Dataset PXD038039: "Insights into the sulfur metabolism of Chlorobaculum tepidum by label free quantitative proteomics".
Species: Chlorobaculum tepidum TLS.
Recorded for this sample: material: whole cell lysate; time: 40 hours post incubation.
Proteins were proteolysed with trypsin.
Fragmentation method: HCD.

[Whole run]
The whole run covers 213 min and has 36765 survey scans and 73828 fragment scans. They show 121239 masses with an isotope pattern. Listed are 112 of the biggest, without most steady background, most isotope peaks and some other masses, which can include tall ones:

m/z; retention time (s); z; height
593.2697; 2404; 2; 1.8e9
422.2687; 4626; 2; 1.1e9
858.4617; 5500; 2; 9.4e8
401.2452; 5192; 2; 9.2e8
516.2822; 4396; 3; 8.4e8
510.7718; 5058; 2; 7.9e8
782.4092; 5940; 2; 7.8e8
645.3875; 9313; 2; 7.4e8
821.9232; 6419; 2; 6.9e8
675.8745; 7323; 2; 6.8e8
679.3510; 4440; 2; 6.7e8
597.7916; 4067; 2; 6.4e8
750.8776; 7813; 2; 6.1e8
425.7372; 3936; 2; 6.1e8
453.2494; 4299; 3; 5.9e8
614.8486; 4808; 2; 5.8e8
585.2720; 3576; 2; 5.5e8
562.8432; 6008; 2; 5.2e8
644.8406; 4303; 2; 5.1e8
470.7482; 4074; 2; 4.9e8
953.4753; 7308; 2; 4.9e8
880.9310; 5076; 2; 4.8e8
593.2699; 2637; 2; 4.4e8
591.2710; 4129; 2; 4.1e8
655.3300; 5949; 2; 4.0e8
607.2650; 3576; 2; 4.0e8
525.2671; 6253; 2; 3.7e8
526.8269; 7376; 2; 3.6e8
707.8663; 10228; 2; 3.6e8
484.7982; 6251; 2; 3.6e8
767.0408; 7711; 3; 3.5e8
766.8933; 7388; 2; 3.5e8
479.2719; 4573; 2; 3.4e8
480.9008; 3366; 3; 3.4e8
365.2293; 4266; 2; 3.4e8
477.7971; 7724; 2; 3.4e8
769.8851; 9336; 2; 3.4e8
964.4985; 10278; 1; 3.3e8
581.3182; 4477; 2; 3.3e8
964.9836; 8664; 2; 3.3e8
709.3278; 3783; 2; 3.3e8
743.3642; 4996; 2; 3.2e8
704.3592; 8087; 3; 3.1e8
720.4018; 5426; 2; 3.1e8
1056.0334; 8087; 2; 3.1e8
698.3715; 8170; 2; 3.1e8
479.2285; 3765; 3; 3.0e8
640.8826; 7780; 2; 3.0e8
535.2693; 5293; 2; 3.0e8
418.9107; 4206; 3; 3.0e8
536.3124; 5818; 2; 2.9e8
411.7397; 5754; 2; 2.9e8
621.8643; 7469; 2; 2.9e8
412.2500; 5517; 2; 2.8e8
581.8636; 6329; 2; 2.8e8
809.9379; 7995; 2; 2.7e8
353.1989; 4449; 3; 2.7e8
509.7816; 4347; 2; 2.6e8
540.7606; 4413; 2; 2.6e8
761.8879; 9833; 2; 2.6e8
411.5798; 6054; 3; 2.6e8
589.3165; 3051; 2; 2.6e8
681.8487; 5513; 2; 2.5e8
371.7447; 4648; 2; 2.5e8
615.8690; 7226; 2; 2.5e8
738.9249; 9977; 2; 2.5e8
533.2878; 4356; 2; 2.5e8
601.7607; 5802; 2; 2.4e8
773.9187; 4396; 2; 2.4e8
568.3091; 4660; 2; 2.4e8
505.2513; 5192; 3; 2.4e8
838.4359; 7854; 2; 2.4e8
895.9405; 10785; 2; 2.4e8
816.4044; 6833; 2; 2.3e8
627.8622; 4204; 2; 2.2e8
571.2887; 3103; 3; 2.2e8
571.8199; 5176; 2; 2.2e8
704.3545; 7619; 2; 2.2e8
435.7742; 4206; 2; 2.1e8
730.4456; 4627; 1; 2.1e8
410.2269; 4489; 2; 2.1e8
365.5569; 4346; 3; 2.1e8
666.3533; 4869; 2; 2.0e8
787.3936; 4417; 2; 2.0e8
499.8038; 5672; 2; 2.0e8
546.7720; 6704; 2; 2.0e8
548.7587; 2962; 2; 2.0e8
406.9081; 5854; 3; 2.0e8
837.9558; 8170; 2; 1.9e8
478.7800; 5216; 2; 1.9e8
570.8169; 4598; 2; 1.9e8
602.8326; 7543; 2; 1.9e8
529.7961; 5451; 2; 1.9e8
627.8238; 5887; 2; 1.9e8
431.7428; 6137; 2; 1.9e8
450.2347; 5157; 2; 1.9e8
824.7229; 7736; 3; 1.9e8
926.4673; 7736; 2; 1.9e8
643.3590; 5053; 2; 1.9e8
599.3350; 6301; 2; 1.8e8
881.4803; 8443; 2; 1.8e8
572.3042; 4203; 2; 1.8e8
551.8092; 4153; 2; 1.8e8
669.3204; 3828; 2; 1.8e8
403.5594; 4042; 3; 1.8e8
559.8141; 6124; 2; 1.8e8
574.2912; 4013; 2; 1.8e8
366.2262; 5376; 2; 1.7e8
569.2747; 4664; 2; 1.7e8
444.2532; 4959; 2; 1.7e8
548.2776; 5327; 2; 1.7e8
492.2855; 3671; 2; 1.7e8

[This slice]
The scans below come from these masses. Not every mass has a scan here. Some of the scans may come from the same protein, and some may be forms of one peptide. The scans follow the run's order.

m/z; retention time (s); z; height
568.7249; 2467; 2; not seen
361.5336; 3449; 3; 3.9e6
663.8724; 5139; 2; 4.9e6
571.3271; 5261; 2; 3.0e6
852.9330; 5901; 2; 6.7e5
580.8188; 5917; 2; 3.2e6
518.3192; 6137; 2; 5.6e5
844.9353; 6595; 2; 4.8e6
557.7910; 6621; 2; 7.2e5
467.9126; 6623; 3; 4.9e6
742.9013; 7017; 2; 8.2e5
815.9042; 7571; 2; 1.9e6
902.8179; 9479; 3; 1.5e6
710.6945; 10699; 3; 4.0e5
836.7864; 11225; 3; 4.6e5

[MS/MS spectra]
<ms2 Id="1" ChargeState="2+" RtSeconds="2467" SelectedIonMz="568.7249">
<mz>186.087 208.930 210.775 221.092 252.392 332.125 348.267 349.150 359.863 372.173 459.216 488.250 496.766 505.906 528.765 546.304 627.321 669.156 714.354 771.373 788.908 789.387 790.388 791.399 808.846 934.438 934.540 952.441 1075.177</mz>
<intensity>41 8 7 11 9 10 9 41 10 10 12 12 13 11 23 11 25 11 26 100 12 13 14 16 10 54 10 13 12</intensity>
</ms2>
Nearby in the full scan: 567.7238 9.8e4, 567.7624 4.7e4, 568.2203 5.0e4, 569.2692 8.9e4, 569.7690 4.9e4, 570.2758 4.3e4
Labelled peaks: none
Sequence: no peptide assigned

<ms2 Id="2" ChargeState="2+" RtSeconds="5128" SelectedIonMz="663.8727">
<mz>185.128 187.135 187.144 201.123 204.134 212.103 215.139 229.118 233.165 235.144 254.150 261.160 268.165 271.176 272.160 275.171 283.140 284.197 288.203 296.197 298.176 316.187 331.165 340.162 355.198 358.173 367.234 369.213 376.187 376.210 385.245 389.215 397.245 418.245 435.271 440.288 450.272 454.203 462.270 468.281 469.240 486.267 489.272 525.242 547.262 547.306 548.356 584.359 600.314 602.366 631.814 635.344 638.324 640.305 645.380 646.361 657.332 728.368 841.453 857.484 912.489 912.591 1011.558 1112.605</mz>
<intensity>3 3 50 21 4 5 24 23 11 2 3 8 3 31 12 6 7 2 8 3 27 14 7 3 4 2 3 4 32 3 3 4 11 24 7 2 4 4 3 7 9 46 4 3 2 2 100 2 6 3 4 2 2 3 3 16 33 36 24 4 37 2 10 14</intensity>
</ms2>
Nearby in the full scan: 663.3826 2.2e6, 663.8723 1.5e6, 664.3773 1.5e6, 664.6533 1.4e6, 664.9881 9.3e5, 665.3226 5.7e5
Labelled peaks:
- 185.13: int(AL)
- 187.14: a2
- 201.12: int(TV)
- 204.13: y2
- 212.10: int(NP)
- 215.14: b2
- 254.15: int(TVA-H2O)
- 272.16: int(TVA)
- 275.17: y3
- 283.14: int(PNA)
- 284.20: int(VAL)
- 298.18: b3-H2O
- 316.19: b3
- 340.16: int(AGNP)
- 385.25: int(ITVA)
- 389.22: y4
- 397.25: b4-H2O
- 468.28: b5-H2O
- 469.24: y5-NH3
- 486.27: y5
- 600.31: y6
- 640.31: y7-NH3
- 657.33: y7
- 728.37: y8
- 841.45: y9
- 912.49: y10
- 1011.56: y11
- 1112.61: y12
Sequence: TITVALAGNPNAGK 99%

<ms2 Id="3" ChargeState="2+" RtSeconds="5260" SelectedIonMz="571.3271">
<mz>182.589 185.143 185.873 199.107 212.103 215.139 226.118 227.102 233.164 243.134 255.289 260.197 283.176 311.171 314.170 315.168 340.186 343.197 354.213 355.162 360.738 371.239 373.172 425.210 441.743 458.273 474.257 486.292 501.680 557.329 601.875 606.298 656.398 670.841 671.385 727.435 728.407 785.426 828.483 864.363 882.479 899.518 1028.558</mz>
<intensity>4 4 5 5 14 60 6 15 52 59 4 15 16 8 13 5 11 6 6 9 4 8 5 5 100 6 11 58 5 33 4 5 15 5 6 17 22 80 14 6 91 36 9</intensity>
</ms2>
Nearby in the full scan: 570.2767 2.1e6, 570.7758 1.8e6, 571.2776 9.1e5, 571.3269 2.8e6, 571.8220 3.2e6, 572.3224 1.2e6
Labelled peaks:
- 199.11: int(PE-CO)
- 215.14: a2
- 227.10: int(PE)
- 243.13: b2
- 260.20: y2
- 314.17: b3
- 340.19: int(PEL)
- 343.20: int(ATAV)
- 373.17: int(EATA)
- 486.29: y4
- 557.33: y5
- 656.40: y6
- 727.44: y7
- 828.48: y8
- 899.52: y9
- 1028.56: y10
Sequence: IEATAVAPELK 99%
Probably mixed in: FIPGGVNSPVR, charge 2, m/z 571.82; its peaks: y3 371.24, y4 458.27, y6 671.39, y7 728.41, y8 785.43, y9 882.48

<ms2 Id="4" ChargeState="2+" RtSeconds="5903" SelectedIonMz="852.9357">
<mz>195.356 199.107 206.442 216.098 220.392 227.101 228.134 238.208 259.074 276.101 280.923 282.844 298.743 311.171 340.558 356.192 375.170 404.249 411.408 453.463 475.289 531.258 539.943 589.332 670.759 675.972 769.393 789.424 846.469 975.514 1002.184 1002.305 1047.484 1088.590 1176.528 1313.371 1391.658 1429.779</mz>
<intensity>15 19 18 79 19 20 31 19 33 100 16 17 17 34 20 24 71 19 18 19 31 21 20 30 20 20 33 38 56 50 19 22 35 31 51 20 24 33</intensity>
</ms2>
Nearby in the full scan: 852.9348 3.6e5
Labelled peaks:
- 216.10: int(ASG)
- 259.07: b2-NH3
- 276.10: b2
- 311.17: b3-CH4SO
- 356.19: int(QVQ)
- 375.17: b3
- 404.25: y4
- 475.29: y5
- 589.33: y6
- 846.47: y9
- 975.51: y10
- 1088.59: y11
- 1429.78: y14
Sequence: M(ox)QVQNIEGSLNASGLK 99%

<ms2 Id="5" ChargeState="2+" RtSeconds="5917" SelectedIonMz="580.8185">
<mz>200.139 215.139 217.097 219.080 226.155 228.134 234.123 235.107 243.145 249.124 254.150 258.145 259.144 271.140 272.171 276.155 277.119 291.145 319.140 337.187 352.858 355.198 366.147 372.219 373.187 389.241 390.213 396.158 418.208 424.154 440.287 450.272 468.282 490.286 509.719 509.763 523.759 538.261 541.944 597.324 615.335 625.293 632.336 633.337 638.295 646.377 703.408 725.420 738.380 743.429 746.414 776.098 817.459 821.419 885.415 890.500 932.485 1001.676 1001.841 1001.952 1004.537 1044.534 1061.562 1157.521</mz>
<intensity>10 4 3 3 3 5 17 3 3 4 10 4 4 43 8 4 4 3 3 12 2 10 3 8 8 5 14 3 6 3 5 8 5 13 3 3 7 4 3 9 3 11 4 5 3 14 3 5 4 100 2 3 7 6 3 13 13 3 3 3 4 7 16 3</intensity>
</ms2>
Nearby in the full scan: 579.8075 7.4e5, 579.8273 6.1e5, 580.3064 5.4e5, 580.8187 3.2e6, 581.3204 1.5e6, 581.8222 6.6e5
Labelled peaks:
- 215.14: int(TI)
- 243.15: a3
- 254.15: int(PGV)
- 258.15: y2-H2O
- 271.14: b3
- 276.16: y2
- 319.14: int(GNF)
- 355.20: int(PGVT)
- 372.22: y7^2+
- 389.24: y3
- 390.21: a4
- 418.21: b4
- 468.28: int(PGVTI)
- 490.29: y4
- 597.32: int(PGVTIE)
- 646.38: y6
- 725.42: y7-H2O
- 743.43: y7
- 890.50: y8
- 1004.54: y9
- 1044.53: y10-NH3
- 1061.56: y10
Sequence: VGNFPGVTIEK 99%
Probably mixed in: FEM(ox)LSFTDR, charge 2, m/z 581.27; its peaks: b2 277.12, b3 424.15, y4 538.26, y5 625.29, y6 738.38, y7 885.42

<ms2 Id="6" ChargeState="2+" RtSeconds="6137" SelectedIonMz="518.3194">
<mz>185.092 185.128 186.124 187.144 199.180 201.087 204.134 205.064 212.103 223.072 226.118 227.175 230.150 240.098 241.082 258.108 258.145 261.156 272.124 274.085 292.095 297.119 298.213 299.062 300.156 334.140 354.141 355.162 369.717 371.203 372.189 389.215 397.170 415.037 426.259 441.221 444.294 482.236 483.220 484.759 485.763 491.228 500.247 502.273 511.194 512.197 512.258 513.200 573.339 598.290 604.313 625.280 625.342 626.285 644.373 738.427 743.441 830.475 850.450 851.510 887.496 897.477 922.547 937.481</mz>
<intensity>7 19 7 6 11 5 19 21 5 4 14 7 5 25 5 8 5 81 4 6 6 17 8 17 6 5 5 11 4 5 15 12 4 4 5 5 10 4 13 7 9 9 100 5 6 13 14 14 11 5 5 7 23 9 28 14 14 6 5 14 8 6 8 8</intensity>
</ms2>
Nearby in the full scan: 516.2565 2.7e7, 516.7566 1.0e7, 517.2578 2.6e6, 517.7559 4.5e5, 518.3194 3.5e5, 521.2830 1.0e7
Labelled peaks:
- 185.13: b2
- 298.21: b3
- 369.72: y6^2+
- 426.26: y7^2+
- 441.22: y3
- 512.26: y4
- 625.34: y5
- 738.43: y6
- 851.51: y7
- 922.55: y8
Sequence: IALLLAHER 90%

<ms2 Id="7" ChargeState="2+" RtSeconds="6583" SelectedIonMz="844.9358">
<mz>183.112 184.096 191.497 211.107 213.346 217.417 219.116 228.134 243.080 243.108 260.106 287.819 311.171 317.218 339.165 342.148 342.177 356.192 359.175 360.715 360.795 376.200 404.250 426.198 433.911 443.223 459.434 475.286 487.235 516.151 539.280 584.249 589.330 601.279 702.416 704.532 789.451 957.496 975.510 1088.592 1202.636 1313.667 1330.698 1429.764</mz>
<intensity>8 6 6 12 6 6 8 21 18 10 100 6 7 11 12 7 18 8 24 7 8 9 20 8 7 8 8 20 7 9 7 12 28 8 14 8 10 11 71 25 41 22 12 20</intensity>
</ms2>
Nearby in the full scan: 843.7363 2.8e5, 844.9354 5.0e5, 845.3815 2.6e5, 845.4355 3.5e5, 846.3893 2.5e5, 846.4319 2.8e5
Against scan 4, this peptide measures about 16.00 Da lighter. Shared peaks include scan 4's y4, y5, y6, y10, y11 and y14. Moved by the same mass: scan 4's b2 to 260.11, b3 to 359.18.
Labelled peaks:
- 228.13: int(QV)
- 243.08: b2-NH3
- 243.11: int(QN)
- 260.11: b2
- 317.22: y3
- 342.15: b3-NH3
- 342.18: int(VQN)
- 356.19: int(QVQ)
- 359.18: b3
- 404.25: y4
- 475.29: y5
- 487.24: b4
- 584.25: b5-NH3
- 589.33: y6
- 601.28: b5
- 702.42: y7
- 789.45: y8
- 957.50: y10-H2O
- 975.51: y10
- 1088.59: y11
- 1202.64: y12
- 1313.67: y13-NH3
- 1330.70: y13
- 1429.76: y14
Sequence: MQVQNIEGSLNASGLK 99%

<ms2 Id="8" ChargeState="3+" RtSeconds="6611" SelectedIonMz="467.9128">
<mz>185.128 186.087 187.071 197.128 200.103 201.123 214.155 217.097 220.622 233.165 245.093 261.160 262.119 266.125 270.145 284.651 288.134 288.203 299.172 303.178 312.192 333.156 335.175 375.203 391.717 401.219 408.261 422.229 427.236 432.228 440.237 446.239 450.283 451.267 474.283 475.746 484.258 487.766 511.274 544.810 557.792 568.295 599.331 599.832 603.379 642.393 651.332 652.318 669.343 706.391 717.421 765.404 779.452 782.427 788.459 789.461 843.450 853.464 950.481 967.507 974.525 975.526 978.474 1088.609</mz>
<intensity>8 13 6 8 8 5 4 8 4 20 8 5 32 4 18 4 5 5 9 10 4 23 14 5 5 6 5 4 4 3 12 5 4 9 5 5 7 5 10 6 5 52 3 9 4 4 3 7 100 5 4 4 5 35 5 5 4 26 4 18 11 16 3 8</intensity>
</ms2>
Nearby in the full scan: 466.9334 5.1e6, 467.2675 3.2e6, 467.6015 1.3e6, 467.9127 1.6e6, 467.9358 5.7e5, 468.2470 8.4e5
Labelled peaks:
- 185.13: int(AL)
- 186.09: int(NA)
- 201.12: int(SL)
- 220.62: y3^2+
- 233.17: int(LF-CO)
- 261.16: int(LF)
- 262.12: int(FN)
- 266.13: int(HQ)
- 270.15: b3-H2O
- 284.65: y5^2+
- 299.17: int(NAL)
- 303.18: y2
- 333.16: int(FNA)
- 335.18: y6^2+
- 375.20: int(LFN)
- 391.72: y7^2+
- 422.23: y3-H2O
- 427.24: y8^2+
- 440.24: y3
- 446.24: int(LFNA)
- 475.75: y9-NH3^2+
- 484.26: y9^2+
- 511.27: y4
- 557.79: y10^2+
- 568.30: y5
- 651.33: y6-H2O
- 652.32: y6-NH3
- 669.34: y6
- 765.40: y7-NH3
- 782.43: y7
- 853.46: y8
- 950.48: y9-NH3
- 967.51: y9
Sequence: SSLFNALTGAHQR 99%

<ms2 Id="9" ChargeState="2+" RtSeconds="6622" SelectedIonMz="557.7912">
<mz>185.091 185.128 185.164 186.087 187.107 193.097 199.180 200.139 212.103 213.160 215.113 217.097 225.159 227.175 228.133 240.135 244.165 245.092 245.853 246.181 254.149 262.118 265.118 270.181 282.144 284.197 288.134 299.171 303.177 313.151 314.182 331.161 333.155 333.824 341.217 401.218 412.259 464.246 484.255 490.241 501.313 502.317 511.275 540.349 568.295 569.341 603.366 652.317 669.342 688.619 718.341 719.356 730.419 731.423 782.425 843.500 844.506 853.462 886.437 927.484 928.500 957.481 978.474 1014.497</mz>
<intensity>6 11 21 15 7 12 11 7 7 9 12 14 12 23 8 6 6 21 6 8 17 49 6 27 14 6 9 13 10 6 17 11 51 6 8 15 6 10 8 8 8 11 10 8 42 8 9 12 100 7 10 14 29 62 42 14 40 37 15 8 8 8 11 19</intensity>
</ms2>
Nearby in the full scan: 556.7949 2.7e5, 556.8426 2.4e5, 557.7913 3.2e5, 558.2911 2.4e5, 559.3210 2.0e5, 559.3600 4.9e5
Relative to scan 8, the neutral mass is about 287.15 Da lighter. Recurring here: that scan's y2, y4, y5, y6, y7, y8 and y9^2+.
Labelled peaks:
- 245.09: b2-NH3
- 262.12: b2
- 299.17: int(NAL)
- 303.18: y2
- 333.16: b3
- 484.26: y9^2+
- 511.28: y4
- 568.30: y5
- 652.32: y6-NH3
- 669.34: y6
- 782.43: y7
- 853.46: y8
Sequence: FNALTGAHQR 99%

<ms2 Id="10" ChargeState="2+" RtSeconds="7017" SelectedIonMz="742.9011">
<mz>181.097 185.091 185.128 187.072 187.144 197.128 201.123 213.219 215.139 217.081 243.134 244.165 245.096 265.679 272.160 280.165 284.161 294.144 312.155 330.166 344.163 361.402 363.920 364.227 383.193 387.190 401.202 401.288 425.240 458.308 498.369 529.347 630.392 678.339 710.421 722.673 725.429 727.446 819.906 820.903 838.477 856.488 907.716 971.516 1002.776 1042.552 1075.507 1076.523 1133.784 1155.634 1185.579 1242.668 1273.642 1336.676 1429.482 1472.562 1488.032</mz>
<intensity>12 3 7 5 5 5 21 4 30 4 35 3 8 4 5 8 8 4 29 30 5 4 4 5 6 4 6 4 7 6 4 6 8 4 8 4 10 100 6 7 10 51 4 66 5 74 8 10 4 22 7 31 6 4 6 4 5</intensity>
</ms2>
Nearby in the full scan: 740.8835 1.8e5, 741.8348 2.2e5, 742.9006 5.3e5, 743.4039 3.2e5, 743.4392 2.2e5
Labelled peaks:
- 185.13: int(LA)
- 187.07: int(AD)
- 201.12: int(SL)
- 215.14: a2
- 217.08: int(ES)
- 243.13: b2
- 272.16: int(SLA)
- 312.16: b3-H2O
- 330.17: b3
- 364.23: y7^2+
- 387.19: int(SLAD)
- 401.20: int(ESLA)
- 401.29: y3
- 425.24: b4-H2O
- 458.31: y4
- 529.35: y5
- 630.39: y6
- 710.42: y7-NH3
- 727.45: y7
- 838.48: y8-H2O
- 856.49: y8
- 971.52: y9
- 1042.55: y10
- 1155.63: y11
- 1242.67: y12
Sequence: LESLADEPTAGILR 99%

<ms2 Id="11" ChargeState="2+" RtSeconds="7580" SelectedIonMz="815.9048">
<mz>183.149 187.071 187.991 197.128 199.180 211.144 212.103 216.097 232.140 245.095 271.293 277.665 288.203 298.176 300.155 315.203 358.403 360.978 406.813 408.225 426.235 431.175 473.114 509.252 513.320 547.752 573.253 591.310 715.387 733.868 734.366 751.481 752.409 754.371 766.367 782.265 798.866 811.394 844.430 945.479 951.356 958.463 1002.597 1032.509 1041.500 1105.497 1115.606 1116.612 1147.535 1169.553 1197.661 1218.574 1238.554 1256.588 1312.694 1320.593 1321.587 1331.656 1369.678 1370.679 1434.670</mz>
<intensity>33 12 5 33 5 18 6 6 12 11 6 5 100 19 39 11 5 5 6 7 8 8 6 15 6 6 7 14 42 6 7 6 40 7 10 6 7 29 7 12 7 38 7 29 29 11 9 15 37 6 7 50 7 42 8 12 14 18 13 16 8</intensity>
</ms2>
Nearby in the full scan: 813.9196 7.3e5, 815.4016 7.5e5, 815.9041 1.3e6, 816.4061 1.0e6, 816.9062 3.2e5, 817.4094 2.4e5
Labelled peaks:
- 187.07: b2
- 232.14: y2
- 300.16: b3
- 715.39: y6
- 844.43: y7
- 945.48: y8
- 1032.51: y9
- 1147.54: y10
- 1218.57: y11
- 1331.66: y12
Sequence: DAIIADSTEPSWLGR 99%
Probably mixed in: VPLSQM(ox)FGYSTDLR, charge 2, m/z 815.40; its peaks: b2 197.13, y2 288.20, y5 591.31, y6 754.37, y7 811.39, y8 958.46, y9 1105.50, y11 1320.59

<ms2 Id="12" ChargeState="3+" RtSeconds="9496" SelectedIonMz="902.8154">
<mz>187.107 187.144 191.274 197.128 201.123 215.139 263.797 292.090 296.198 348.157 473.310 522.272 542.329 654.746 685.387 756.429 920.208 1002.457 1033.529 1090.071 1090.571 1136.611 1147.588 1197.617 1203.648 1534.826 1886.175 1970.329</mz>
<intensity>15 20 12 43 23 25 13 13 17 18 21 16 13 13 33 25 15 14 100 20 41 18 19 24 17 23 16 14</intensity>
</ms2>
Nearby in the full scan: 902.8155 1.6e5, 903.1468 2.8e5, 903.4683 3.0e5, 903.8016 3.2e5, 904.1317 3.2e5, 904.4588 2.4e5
Labelled peaks:
- 187.14: a2
- 197.13: b2-H2O
- 201.12: int(TV)
- 215.14: b2
- 296.20: b3-H2O
- 348.16: int(PYS)
- 756.43: y6-NH3
- 1033.53: y18^2+
- 1090.07: y19^2+
- 1090.57: y19^2+ M+1
- 1147.59: y20^2+
Sequence: ITVVDLPGTYSLTPYSPEEIVTRR 60% or something else 40%

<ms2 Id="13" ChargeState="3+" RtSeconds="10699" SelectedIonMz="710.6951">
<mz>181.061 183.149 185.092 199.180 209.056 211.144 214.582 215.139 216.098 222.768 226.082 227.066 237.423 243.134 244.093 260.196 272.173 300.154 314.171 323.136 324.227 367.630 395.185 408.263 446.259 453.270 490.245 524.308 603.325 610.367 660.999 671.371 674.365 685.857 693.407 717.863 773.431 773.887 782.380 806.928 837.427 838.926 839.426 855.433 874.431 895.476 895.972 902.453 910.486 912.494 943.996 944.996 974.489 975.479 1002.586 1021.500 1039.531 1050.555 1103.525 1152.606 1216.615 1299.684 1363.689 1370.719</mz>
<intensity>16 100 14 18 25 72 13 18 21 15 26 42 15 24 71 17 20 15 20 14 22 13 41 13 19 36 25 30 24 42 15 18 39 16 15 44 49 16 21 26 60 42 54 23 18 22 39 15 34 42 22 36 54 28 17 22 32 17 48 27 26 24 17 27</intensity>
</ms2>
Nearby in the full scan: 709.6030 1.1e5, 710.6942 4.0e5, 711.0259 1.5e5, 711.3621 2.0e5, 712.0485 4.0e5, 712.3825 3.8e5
Labelled peaks:
- 216.10: a2
- 226.08: b2-H2O
- 227.07: b2-NH3
- 244.09: b2
- 272.17: y2
- 314.17: int(LEA)
- 323.14: b3-H2O
- 324.23: int(PLL)
- 453.27: int(PLLE)
- 490.25: y4
- 524.31: int(PLLEA)
- 603.33: y5
- 610.37: y6-CH4SO
- 671.37: int(PLLEAF)
- 674.37: y6
- 717.86: y12^2+
- 773.43: y7-CH4SO
- 782.38: y13^2+
- 806.93: y14-CH4SO^2+
- 837.43: y7
- 838.93: y14^2+
- 839.43: y14^2+ M+1
- 895.48: y15^2+
- 895.97: y15^2+ M+1
- 910.49: y8-CH4SO
- 944.00: y16^2+
- 974.49: y8
- 1039.53: y9-CH4SO
- 1103.53: y9
- 1216.62: y10
- 1299.68: y11-CH4SO
- 1363.69: y11
- 1370.72: y12-CH4SO
Sequence: DQPLLEAFLEHYAIAM(ox)PR 99%

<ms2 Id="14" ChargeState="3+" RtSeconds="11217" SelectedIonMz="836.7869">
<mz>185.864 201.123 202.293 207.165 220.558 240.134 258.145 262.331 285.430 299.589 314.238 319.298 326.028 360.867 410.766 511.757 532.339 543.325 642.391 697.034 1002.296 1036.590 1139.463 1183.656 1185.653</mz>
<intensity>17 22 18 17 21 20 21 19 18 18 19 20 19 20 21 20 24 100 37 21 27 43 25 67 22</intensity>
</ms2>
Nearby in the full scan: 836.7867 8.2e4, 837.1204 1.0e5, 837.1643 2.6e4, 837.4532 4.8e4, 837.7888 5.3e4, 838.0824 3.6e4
Labelled peaks:
- 201.12: int(IS)
- 240.13: b3-H2O
- 258.15: b3
- 543.33: y5
- 642.39: y6
- 1036.59: y10
- 1183.66: y11
Sequence: GISIDLDQLEQLFGSHIVPISAR 60% or something else 40%

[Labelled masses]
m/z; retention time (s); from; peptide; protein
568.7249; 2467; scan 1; unassigned; -
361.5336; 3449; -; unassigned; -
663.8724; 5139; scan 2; TITVALAGNPNAGK; feoB-2
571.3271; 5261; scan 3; IEATAVAPELK; feoB-2
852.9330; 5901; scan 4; M(ox)QVQNIEGSLNASGLK; ribH
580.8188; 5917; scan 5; VGNFPGVTIEK; feoB-2
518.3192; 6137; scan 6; IALLLAHER; feoB-2
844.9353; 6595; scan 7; MQVQNIEGSLNASGLK; ribH
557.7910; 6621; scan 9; FNALTGAHQR; feoB-2
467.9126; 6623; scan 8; SSLFNALTGAHQR; feoB-2
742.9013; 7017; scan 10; LESLADEPTAGILR; DNA alkylation repair enzyme (Q8KCV8)
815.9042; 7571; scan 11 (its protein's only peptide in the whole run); DAIIADSTEPSWLGR; MFS transporter family protein (Q8KFX2) (rests on one peptide)
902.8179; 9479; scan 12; ITVVDLPGTYSLTPYSPEEIVTRR (uncertain); feoB-2, if the peptide is right
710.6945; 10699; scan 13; DQPLLEAFLEHYAIAM(ox)PR; DNA alkylation repair enzyme (Q8KCV8)
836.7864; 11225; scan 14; GISIDLDQLEQLFGSHIVPISAR (uncertain); feoB-2, if the peptide is right

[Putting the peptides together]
- Scans 2, 3, 5, 6, 8 and 9: 6 peptides of Ferrous iron transport protein B (feoB-2, Q8KGB2). These scans cover residues 6-43, 190-198 and 557-567 of its 712 residues. Scans 12 and 14 may belong here too.
- Scans 10 and 13: 2 peptides of DNA alkylation repair enzyme (CT1302, Q8KCV8). These scans cover residues 9-22 and 193-210 of its 232 residues.